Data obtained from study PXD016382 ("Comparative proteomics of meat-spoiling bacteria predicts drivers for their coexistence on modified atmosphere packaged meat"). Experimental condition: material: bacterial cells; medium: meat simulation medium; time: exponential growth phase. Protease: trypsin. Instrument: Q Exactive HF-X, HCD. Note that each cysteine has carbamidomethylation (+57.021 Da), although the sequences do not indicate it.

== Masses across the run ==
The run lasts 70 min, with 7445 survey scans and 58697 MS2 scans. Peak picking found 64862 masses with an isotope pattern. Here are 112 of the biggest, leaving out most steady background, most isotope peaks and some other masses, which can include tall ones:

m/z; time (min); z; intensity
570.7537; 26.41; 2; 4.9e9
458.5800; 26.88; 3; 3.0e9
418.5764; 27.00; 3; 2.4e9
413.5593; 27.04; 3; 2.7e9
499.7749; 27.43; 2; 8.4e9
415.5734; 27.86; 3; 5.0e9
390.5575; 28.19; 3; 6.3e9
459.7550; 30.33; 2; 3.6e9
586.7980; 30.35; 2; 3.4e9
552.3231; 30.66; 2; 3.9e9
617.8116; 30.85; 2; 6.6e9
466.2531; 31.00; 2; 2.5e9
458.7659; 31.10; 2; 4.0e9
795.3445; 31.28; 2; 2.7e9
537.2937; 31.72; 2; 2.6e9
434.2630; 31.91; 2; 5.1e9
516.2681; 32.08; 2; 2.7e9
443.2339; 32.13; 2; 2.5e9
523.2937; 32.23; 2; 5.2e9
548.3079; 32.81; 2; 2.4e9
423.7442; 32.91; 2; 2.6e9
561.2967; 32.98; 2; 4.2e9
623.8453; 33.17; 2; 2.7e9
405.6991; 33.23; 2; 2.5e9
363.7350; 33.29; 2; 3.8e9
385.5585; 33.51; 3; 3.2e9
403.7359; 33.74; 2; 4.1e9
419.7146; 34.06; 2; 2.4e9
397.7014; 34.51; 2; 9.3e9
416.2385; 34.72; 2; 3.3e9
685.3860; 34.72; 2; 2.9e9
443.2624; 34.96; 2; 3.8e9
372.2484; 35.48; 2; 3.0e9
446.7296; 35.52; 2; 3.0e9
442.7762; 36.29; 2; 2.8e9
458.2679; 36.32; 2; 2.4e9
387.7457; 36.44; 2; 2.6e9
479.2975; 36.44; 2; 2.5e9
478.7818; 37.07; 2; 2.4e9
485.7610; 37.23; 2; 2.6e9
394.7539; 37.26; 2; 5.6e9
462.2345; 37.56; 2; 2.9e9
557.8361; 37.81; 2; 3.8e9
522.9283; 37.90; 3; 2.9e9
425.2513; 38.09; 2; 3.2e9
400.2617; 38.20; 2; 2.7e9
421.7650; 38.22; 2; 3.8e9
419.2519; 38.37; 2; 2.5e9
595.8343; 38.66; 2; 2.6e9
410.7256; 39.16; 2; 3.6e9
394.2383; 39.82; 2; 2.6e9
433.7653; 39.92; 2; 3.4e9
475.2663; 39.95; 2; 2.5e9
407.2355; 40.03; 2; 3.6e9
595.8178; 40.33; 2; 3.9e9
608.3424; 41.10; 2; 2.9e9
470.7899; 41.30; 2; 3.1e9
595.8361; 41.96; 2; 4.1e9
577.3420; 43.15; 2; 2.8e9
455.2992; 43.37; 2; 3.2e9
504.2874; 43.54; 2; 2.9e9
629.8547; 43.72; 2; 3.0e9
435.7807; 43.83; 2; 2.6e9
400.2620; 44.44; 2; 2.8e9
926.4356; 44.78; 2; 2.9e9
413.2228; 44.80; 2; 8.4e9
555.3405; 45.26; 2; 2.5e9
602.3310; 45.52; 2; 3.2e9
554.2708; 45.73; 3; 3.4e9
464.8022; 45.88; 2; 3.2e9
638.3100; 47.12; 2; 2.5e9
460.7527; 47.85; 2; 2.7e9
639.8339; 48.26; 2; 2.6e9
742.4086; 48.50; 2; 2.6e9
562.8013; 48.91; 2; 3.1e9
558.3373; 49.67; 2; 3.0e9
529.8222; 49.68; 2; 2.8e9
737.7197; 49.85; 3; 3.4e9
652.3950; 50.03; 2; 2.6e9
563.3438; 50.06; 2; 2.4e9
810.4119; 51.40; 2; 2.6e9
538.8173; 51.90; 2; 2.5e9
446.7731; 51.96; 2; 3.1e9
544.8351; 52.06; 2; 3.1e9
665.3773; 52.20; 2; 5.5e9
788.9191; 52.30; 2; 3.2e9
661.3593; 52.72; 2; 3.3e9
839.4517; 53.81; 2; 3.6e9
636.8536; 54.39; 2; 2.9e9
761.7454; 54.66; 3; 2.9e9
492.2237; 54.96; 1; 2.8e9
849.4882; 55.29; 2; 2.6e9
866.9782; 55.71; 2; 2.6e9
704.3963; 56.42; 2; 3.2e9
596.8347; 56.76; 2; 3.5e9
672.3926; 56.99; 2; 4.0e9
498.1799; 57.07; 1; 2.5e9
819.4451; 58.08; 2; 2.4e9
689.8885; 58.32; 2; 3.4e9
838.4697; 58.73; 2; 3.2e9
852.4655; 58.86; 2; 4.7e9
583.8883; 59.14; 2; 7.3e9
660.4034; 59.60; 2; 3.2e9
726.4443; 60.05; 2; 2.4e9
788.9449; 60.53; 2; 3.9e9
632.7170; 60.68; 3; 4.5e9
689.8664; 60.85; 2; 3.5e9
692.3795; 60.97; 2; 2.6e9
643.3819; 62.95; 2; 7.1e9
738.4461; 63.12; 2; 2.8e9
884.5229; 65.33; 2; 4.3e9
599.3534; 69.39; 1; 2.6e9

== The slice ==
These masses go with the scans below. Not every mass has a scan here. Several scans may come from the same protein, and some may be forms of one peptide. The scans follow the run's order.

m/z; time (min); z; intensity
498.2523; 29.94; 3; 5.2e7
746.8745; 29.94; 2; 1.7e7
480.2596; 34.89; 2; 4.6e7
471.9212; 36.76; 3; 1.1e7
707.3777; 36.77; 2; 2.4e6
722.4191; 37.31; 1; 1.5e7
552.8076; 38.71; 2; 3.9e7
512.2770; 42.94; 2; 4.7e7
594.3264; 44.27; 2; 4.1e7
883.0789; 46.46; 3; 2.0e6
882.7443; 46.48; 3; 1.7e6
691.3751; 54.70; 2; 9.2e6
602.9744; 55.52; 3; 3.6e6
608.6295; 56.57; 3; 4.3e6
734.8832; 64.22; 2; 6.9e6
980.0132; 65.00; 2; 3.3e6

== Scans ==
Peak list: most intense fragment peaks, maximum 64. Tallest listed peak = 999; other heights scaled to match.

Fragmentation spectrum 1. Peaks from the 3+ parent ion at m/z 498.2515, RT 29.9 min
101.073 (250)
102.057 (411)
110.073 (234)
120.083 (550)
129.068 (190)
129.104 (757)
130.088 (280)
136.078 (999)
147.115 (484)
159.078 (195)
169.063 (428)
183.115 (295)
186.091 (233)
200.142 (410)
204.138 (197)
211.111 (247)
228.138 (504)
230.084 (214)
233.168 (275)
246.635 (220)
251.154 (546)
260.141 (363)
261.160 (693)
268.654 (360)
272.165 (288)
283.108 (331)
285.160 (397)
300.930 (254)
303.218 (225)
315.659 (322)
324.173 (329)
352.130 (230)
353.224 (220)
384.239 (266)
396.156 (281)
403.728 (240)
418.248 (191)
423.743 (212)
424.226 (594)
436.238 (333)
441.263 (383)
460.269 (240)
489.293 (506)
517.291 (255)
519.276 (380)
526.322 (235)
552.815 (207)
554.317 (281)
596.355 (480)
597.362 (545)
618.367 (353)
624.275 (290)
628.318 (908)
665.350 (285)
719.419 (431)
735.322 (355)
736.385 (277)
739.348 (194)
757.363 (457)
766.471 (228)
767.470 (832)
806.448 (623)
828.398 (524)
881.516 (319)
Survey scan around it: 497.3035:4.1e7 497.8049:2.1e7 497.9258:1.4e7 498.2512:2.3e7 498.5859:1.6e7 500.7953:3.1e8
Candidate sequences:
#1 LHGQTQAEGFYNK (0.99)
Interpreted peaks: 136.078 Imm-Y, 628.318 y5, 129.104 y1-18, 261.160 y2, 424.226 y3, 120.083 Imm-F, 251.154 b2, 828.398 y7, 147.115 y1, 757.363 y6, 102.057 Imm-E, 519.276 b5-18, 260.141 b5-18(2+), 436.238 b4, 324.173 b6-18(2+), 665.350 b6, 130.088 y1-17, 736.385 b7, 101.073 Imm-Q, 110.073 Imm-H, 739.348 y6-18
Further peaks fit a co-eluting peptide: EGNSANLSTSIDRK (3+, m/z 497.93): 303.218 y2, 418.248 y3, 618.367 y5, 719.419 y6, 806.448 y7

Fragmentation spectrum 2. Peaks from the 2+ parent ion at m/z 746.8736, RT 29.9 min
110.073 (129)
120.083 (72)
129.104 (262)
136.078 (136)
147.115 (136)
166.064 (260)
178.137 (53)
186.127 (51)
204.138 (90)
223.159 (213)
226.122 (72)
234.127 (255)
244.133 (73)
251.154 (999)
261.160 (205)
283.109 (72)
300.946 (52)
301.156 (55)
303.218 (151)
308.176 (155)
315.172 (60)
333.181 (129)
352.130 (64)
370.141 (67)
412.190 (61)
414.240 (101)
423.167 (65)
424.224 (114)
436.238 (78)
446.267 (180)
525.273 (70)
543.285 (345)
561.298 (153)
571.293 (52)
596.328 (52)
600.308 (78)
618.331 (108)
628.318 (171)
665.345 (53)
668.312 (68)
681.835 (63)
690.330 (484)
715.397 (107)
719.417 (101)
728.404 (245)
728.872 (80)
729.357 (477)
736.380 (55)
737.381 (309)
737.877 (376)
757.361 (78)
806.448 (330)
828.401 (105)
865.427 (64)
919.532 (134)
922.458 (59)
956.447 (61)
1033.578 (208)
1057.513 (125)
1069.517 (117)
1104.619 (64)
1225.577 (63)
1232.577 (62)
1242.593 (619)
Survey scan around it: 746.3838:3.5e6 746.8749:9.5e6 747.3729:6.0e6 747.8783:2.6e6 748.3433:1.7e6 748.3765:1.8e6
Same neutral mass as scan 1, at another charge and at about the same time. Shared peaks include scan 1's b6, b7, y1, y2, y3, y5, y6 and y7.
Candidate sequences:
#1 LHGQTQAEGFYNK (0.99)
Interpreted peaks: 251.154 b2, 1242.593 y11, 690.330 y12(2+), 129.104 y1-18, 223.159 a2, 261.160 y2, 628.318 y5, 308.176 b3, 136.078 Imm-Y, 147.115 y1, 110.073 Imm-H, 333.181 b6(2+), 1057.513 y9, 1069.517 b10, 424.224 y3, 828.401 y7, 757.361 y6, 436.238 b4, 244.133 y2-17, 120.083 Imm-F, 865.427 b8, 1225.577 y11-17, 1232.577 b11, 922.458 b9, 301.156 int TQA, 736.380 b7, 665.345 b6, 571.293 y4

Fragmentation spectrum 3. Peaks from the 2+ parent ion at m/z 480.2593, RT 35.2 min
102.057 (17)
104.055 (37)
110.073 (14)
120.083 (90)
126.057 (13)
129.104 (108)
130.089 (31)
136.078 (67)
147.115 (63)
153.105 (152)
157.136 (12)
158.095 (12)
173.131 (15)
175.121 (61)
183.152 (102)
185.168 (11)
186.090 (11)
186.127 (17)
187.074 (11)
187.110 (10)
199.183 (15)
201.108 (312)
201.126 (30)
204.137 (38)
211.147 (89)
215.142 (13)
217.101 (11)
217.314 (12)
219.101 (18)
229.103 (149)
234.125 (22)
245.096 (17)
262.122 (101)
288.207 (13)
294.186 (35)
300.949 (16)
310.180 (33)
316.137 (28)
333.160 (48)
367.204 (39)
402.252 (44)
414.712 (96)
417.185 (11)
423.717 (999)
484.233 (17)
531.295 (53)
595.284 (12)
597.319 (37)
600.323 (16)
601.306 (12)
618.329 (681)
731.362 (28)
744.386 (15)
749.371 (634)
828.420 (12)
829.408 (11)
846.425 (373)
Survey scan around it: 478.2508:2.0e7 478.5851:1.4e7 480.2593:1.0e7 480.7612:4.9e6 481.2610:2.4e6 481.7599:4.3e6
Candidate sequences:
#1 IPMSENIR (0.99)
Interpreted peaks: 423.717 y7(2+), 618.329 y5, 749.371 y6, 846.425 y7, 201.108 int PM-28, 229.103 int PM, 183.152 a2, 414.712 y7-18(2+), 211.147 b2, 175.121 y1, 531.295 y4, 402.252 y3, 104.055 Imm-M, 731.362 y6-18, 316.137 int PMS, 102.057 Imm-E, 600.323 y5-18, 288.207 y2, 828.420 y7-18, 158.095 y1-17, 601.306 y5-17

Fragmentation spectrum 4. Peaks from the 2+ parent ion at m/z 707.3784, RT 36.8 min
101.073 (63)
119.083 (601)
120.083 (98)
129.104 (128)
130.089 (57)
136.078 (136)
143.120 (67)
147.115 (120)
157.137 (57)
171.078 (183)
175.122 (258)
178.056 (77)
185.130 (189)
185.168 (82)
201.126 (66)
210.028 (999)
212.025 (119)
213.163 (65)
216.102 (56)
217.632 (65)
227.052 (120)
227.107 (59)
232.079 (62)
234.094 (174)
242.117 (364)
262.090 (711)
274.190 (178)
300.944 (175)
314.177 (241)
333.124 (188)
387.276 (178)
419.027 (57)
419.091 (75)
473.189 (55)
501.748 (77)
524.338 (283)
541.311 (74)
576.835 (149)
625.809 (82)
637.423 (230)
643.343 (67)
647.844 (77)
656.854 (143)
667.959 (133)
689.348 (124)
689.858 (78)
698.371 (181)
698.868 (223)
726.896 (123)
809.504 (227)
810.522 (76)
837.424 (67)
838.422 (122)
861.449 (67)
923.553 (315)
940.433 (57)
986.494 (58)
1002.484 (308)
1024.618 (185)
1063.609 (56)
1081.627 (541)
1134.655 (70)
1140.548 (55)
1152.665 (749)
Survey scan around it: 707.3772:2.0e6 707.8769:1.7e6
Candidate sequences:
#1 TCAGTNTALHLVR (0.99)
Interpreted peaks: 1152.665 y11, 262.090 b2, 1081.627 y10, 923.553 y8, 524.338 y4, 175.122 y1, 637.423 y5, 809.504 y7, 698.868 parent-17(2+), 185.130 int AL, 333.124 b3, 698.371 parent-18(2+), 274.190 y2, 387.276 y3, 234.094 a2, 576.835 y11(2+), 656.854 y12(2+), 185.168 int LV-28, 647.844 y12-18(2+), 541.311 y10(2+), 1134.655 y11-18, 213.163 int LV, 232.079 int CA, 157.137 int AL-28, 1063.609 y10-18, 216.102 int TN, 1140.548 b11, 473.189 b5-18

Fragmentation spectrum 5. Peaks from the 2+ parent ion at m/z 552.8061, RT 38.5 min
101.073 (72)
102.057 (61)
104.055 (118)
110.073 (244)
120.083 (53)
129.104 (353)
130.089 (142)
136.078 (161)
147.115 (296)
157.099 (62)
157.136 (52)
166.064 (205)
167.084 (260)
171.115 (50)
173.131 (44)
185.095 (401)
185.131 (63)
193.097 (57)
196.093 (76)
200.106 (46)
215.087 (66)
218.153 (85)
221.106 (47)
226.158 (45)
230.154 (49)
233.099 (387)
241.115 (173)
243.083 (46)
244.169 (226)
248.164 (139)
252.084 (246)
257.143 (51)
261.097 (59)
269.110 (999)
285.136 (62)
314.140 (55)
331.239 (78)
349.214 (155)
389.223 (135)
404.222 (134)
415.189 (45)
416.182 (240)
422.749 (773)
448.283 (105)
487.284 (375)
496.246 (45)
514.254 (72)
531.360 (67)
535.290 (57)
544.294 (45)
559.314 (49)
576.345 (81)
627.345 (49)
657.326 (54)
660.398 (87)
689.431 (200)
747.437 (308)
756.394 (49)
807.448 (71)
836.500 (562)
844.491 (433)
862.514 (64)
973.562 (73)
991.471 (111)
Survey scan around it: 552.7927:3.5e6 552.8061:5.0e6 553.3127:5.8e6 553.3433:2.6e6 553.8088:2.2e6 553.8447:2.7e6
Candidate sequences:
#1 MHFIQVTTK (0.99)
Interpreted peaks: 269.110 b2, 836.500 y7, 487.284 y8(2+), 129.104 y1-18, 147.115 y1, 110.073 Imm-H, 416.182 b3, 689.431 y6, 241.115 a2, 349.214 y3, 130.089 y1-17, 248.164 y2, 389.223 int FIQ, 104.055 Imm-M, 448.283 y4, 576.345 y5, 973.562 y8, 101.073 Imm-Q, 285.136 int HF, 657.326 b5, 120.083 Imm-F, 257.143 int HF-28, 230.154 y2-18, 559.314 y5-17, 756.394 b6, 544.294 parent-17(2+)

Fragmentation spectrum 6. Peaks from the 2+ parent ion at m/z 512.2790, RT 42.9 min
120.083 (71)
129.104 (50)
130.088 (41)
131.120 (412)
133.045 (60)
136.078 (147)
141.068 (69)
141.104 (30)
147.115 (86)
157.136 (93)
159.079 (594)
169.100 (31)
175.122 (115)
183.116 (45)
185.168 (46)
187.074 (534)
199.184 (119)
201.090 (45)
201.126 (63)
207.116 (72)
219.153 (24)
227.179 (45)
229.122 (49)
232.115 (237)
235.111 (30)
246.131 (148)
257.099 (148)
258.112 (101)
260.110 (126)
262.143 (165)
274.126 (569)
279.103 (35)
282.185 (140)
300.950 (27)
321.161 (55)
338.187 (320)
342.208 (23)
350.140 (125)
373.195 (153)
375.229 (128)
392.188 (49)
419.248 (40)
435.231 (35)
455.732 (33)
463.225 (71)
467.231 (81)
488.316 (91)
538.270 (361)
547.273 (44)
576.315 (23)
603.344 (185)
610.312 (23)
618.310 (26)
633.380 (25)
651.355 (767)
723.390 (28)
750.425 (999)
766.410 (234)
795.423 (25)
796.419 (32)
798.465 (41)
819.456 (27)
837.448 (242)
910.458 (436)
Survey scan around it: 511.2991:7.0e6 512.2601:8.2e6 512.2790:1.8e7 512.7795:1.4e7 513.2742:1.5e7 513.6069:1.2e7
Candidate sequences:
#1 ICVLAEYR (0.90)
Interpreted peaks: 750.425 y6, 651.355 y5, 274.126 b2, 910.458 y7, 538.270 y4, 338.187 y2, 232.115 int CV-28, 373.195 b3, 246.131 a2, 136.078 Imm-Y, 260.110 int CV, 175.122 y1, 467.231 y3, 133.045 Imm-C(cam), 321.161 y2-17, 201.090 int AE, 455.732 y7(2+)
Further peaks fit a co-eluting peptide: DAAYDIIDK (2+, m/z 512.26): 147.115 y1, 187.074 b2, 258.112 b3, 262.143 y2, 375.229 y3, 488.316 y4, 603.344 y5, 766.410 y6, 837.448 y7

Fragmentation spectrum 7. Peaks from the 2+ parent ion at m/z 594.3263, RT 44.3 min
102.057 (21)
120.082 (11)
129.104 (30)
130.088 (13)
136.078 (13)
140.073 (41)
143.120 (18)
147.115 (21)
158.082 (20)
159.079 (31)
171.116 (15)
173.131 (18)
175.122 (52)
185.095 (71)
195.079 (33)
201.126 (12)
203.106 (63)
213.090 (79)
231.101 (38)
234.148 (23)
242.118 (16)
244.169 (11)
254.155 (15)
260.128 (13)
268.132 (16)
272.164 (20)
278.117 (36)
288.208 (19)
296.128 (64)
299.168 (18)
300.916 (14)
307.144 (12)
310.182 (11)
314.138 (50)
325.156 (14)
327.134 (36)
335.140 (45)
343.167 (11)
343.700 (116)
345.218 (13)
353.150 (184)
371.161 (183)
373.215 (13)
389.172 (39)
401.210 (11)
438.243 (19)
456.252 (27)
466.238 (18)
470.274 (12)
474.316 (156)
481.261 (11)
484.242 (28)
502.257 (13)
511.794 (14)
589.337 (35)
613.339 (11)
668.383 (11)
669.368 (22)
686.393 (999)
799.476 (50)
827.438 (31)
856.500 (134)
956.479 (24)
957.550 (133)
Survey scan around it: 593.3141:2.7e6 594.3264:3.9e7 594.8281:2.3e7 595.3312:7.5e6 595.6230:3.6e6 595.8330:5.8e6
Candidate sequences:
#1 ETTGLPDSVLR (0.99)
Interpreted peaks: 686.393 y6, 371.161 b4-18, 856.500 y8, 957.550 y9, 343.700 y6(2+), 213.090 b2-18, 203.106 a2, 175.122 y1, 799.476 y7, 314.138 b3-18, 389.172 b4, 231.101 b2, 589.337 y5, 159.079 int TG, 484.242 b5-18, 669.368 y6-17, 102.057 a1, 272.164 int TGL, 288.208 y2, 143.120 int GL-28, 242.118 int TTG-18, 171.116 int GL, 254.155 int TGL-18, 502.257 b5, 260.128 int TTG, 373.215 int TTGL, 470.274 y9-18(2+), 668.383 y6-18

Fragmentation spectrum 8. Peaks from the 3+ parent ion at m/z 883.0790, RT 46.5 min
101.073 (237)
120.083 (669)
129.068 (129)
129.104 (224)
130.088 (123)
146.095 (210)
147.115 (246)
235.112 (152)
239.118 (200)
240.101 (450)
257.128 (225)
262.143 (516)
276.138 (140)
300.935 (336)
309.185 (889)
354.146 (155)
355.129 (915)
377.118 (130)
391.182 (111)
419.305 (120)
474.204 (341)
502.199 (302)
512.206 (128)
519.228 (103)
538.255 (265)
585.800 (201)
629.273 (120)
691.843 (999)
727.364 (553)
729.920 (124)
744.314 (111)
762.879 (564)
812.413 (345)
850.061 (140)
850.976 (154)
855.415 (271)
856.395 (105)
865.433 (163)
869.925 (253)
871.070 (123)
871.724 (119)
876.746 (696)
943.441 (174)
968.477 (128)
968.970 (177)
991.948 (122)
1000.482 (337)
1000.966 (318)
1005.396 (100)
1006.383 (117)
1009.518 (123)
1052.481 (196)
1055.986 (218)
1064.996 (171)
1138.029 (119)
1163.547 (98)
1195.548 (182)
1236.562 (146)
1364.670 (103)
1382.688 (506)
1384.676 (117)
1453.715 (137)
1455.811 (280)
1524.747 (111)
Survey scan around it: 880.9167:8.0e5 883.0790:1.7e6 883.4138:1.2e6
Candidate sequences:
#1 QQDFQNM[+15.9949]DVAAPDYDRVVFEDK with an M+1 precursor (0.99)
Interpreted peaks: 691.843 y11(2+), 355.129 b3-17, 876.746 parent-18(3+), 120.083 Imm-F, 762.879 y13(2+), 727.364 y12(2+), 262.143 y2, 1382.688 y11, 240.101 b2-17, 812.413 y14(2+), 1000.482 y17(2+), 502.199 b4-17, 538.255 y4, 869.925 y15(2+), 147.115 y1, 101.073 a1, 257.128 b2, 129.104 y1-18, 1055.986 y18-17(2+), 585.800 y9(2+), 239.118 b2-18, 1195.548 y20(2+), 943.441 y16(2+), 354.146 b3-18, 276.138 int FQ, 1453.715 y12, 377.118 int NM[+15.9949]D, 130.088 y1-17, 991.948 y17-17(2+), 629.273 b5-18, 1138.029 y19(2+), 1006.383 b8-17, 1524.747 y13, 391.182 y3, 744.314 b6-17, 519.228 b4, 1364.670 y11-18, 1005.396 b8-18, 1163.547 y20-64(2+)

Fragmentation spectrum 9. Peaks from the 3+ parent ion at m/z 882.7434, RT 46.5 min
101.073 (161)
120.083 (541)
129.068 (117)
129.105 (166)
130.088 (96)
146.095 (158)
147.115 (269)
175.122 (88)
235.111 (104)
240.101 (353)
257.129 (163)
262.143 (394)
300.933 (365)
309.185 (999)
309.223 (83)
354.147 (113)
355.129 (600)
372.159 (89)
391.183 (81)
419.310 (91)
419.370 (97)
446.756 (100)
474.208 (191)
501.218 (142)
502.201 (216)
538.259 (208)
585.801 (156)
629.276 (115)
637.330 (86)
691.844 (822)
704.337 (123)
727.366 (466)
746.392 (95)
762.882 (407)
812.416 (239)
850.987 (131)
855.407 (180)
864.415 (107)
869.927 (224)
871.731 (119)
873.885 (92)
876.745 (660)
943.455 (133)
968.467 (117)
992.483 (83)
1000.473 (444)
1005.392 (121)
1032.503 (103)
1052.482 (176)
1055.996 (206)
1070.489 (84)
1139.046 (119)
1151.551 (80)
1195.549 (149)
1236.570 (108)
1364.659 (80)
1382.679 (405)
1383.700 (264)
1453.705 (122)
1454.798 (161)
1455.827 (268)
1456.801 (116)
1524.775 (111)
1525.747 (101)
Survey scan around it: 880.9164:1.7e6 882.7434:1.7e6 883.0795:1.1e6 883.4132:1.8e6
Candidate sequences:
#1 QQDFQNM[+15.9949]DVAAPDYDRVVFEDK (0.99)
Interpreted peaks: 691.844 y11(2+), 876.745 parent-18(3+), 355.129 b3-17, 120.083 Imm-F, 727.366 y12(2+), 1000.473 y17(2+), 762.882 y13(2+), 1382.679 y11, 262.143 y2, 240.101 b2-17, 147.115 y1, 812.416 y14(2+), 869.927 y15(2+), 502.201 b4-17, 538.259 y4, 1055.996 y18-17(2+), 129.105 y1-18, 257.129 b2, 101.073 a1, 585.801 y9(2+), 1195.549 y20(2+), 501.218 b4-18, 943.455 y16(2+), 1453.705 y12, 1005.392 b8-18, 968.467 y17-64(2+), 629.276 b5-18, 354.147 b3-18, 446.756 y7(2+), 130.088 y1-17, 372.159 b3, 637.330 y5, 1364.659 y11-18

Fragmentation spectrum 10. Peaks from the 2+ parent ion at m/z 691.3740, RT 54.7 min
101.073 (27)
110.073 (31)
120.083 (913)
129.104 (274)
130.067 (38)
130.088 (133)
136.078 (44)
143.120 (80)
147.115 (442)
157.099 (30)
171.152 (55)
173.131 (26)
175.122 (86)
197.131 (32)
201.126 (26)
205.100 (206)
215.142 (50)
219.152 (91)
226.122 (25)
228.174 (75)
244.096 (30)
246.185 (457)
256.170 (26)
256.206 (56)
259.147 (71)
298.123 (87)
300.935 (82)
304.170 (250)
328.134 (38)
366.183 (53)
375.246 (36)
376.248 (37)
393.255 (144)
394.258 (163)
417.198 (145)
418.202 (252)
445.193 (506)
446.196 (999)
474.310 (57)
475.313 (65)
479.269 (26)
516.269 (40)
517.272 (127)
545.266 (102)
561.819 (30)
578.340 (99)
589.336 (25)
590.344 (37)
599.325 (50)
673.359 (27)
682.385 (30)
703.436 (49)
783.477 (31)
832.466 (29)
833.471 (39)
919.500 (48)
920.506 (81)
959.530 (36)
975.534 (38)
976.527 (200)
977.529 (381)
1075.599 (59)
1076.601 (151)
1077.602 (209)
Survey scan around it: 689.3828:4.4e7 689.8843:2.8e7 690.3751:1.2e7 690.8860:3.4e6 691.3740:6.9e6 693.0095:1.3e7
Candidate sequences: no confident match

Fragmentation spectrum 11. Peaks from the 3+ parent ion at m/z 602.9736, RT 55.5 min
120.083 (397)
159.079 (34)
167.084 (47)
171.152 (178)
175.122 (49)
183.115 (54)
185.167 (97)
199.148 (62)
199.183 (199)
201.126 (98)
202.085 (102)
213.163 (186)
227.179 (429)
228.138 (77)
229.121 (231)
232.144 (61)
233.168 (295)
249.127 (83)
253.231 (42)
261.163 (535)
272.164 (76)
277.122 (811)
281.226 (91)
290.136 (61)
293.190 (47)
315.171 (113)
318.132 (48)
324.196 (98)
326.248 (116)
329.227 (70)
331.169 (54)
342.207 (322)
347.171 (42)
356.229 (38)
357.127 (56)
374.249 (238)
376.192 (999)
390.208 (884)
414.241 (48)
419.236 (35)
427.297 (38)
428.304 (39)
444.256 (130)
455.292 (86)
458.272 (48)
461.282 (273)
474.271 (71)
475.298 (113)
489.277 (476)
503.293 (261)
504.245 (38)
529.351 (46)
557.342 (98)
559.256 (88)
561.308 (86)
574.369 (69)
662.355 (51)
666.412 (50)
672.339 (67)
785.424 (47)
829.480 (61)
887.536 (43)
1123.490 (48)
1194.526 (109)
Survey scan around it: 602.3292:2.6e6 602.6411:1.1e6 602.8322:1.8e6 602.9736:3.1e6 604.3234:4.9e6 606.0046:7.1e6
Candidate sequences:
#1 QMNATGEMIYHILQR with an M+2 precursor (0.15)
#2 QMN[+0.9840]ATGEMIYHILQR with an M+1 precursor (0.10)
#3 Q[+0.9840]MNATGEMIYHILQR with an M+1 precursor (0.10)
Interpreted peaks, assuming the first: 672.339 y11-17(2+), 829.480 y6, 357.127 b3-17, 666.412 y5, 175.122 y1, 529.351 y4

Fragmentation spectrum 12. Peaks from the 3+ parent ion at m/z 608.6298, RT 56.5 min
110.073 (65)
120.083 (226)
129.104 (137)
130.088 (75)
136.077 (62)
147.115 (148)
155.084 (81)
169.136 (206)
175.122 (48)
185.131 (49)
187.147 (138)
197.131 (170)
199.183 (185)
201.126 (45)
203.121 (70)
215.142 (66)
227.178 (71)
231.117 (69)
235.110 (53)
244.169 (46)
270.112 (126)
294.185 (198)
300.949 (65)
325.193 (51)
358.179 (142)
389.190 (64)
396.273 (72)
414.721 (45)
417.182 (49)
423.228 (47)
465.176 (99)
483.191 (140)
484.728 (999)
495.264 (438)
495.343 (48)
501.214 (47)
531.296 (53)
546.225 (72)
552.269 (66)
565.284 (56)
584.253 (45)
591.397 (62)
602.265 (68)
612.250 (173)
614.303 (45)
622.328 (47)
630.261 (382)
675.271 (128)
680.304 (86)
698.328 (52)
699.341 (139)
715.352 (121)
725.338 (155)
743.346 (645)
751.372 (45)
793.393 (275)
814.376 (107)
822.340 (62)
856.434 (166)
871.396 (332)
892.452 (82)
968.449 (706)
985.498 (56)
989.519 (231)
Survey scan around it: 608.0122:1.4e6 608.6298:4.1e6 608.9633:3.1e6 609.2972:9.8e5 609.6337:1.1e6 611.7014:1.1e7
Candidate sequences:
#1 ETHDFLLPGDFEEFK (0.99)
Interpreted peaks: 484.728 y8(2+), 968.449 y8, 743.346 b6, 630.261 b5, 871.396 y7, 120.083 Imm-F, 294.185 y2, 199.183 int LL-28, 612.250 b5-18, 856.434 b7, 725.338 b6-18, 147.115 y1, 483.191 b4, 699.341 y5, 129.104 y1-18, 675.271 int PGDFEE, 270.112 int PGD, 715.352 a6, 814.376 y6, 465.176 b4-18, 155.084 int PG, 130.088 y1-17, 546.225 int PGDFE, 227.178 int LL, 602.265 a5, 552.269 y4, 110.073 Imm-H, 417.182 int PGDF, 423.228 y3, 501.214 int THDF

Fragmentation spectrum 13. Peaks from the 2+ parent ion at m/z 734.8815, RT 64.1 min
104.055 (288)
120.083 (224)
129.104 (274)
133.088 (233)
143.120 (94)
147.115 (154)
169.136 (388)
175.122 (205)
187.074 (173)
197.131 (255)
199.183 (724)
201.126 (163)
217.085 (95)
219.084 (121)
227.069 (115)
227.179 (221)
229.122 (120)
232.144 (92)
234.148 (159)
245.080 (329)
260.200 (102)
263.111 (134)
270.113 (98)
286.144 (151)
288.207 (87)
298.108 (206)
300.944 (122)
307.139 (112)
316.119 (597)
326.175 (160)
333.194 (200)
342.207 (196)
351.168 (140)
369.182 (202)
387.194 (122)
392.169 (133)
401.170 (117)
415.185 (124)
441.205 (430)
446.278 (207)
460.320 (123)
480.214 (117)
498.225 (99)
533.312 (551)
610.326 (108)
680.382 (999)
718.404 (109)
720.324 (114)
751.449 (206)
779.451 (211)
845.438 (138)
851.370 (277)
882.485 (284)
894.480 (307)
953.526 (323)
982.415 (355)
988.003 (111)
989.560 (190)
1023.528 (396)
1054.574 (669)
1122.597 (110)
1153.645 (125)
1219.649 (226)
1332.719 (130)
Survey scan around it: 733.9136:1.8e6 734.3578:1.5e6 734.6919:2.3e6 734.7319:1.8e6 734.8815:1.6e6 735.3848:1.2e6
Candidate sequences:
#1 EDAVTAMYQLLSK (0.99)
Interpreted peaks: 1054.574 y9, 316.119 b3, 245.080 b2, 953.526 y8, 104.055 Imm-M, 882.485 y7, 129.104 y1-18, 751.449 y6, 298.108 b3-18, 234.148 y2, 147.115 y1, 286.144 int DAV, 1153.645 y10, 415.185 b4, 460.320 y4, 387.194 a4, 227.069 b2-18, 498.225 b5-18, 217.085 a2

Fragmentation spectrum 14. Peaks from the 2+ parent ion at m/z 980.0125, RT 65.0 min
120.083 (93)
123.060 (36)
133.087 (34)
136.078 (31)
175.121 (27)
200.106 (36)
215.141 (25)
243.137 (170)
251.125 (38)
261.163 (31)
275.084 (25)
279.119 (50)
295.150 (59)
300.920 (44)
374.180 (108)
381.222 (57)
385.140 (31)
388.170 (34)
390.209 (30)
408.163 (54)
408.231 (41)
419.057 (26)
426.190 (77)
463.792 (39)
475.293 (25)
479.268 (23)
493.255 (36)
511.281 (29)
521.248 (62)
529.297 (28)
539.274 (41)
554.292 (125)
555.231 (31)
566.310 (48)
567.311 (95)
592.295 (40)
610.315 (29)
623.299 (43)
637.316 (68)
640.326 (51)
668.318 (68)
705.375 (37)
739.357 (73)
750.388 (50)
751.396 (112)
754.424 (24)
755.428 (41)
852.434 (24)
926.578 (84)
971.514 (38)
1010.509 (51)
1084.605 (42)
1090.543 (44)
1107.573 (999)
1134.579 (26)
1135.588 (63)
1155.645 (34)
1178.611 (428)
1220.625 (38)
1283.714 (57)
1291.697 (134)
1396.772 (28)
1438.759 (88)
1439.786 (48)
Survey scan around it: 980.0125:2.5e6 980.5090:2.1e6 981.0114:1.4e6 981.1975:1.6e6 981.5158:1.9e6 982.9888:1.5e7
Candidate sequences:
#1 LEMFFIAPPYIGQGYGR (0.99)
Interpreted peaks: 1107.573 y10, 1178.611 y11, 243.137 b2, 1291.697 y12, 554.292 y10(2+), 374.180 b3, 120.083 Imm-F, 1438.759 y13, 426.190 int MFF, 668.318 b5, 637.316 y6, 521.248 b4, 295.150 int FF, 408.163 int EMF, 1010.509 y9, 640.326 a5, 279.119 int MF, 750.388 y7, 1090.543 y10-17, 539.274 int MFFI, 408.231 int FFI, 251.125 int MF-28, 493.255 a4, 555.231 int EMFF, 261.163 int FI, 136.078 Imm-Y, 175.121 y1, 215.141 a2, 852.434 b7, 479.268 int FFIA

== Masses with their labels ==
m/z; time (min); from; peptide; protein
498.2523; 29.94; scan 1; LHGQTQAEGFYNK; yyaT
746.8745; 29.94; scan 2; LHGQTQAEGFYNK; yyaT
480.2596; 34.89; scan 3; IPMSENIR; trmL
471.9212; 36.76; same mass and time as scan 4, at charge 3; TCAGTNTALHLVR; trmL
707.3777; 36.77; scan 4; TCAGTNTALHLVR; trmL
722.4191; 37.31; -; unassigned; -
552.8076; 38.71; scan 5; MHFIQVTTK; yyaT
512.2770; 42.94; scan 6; ICVLAEYR; yyaT
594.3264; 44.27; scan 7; ETTGLPDSVLR; trmL
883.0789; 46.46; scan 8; QQDFQNM[+15.9949]DVAAPDYDRVVFEDK with an M+1 precursor; trmL
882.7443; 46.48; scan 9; QQDFQNM[+15.9949]DVAAPDYDRVVFEDK; trmL
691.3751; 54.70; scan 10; unassigned; -
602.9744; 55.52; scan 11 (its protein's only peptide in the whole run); QMNATGEMIYHILQR with an M+2 precursor (only a guess); Ribonucleoside hydrolase RihC (A0A1D2KV14), if the peptide is right (rests on one peptide)
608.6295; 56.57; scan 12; ETHDFLLPGDFEEFK; GNAT family N-acetyltransferase (A0A291C0L5)
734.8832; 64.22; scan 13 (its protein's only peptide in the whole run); EDAVTAMYQLLSK; Ribonucleoside hydrolase RihC (A0A1D2KV14) (rests on one peptide)
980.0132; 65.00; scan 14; LEMFFIAPPYIGQGYGR; GNAT family N-acetyltransferase (A0A291C0L5)

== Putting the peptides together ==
- Scans 1, 2, 5 and 6: 3 peptides of Putative acetyltransferase (Polyamine degradation) (yyaT, A0A2X0SH31). These scans cover residues 1-9, 74-81 and 107-119 of its 143 residues.
- Scans 3, 4, 7, 8 and 9: 4 peptides of Putative tRNA (cytidine(34)-2'-O)-methyltransferase (trmL, A0A1D2K9R3). These scans cover residues 22-34, 106-116, 125-132 and 150-171 of its 171 residues.
- Scans 12 and 14: 2 peptides of GNAT family N-acetyltransferase (CNY62_12555, A0A291C0L5). These scans cover residues 26-40 and 72-88 of its 145 residues.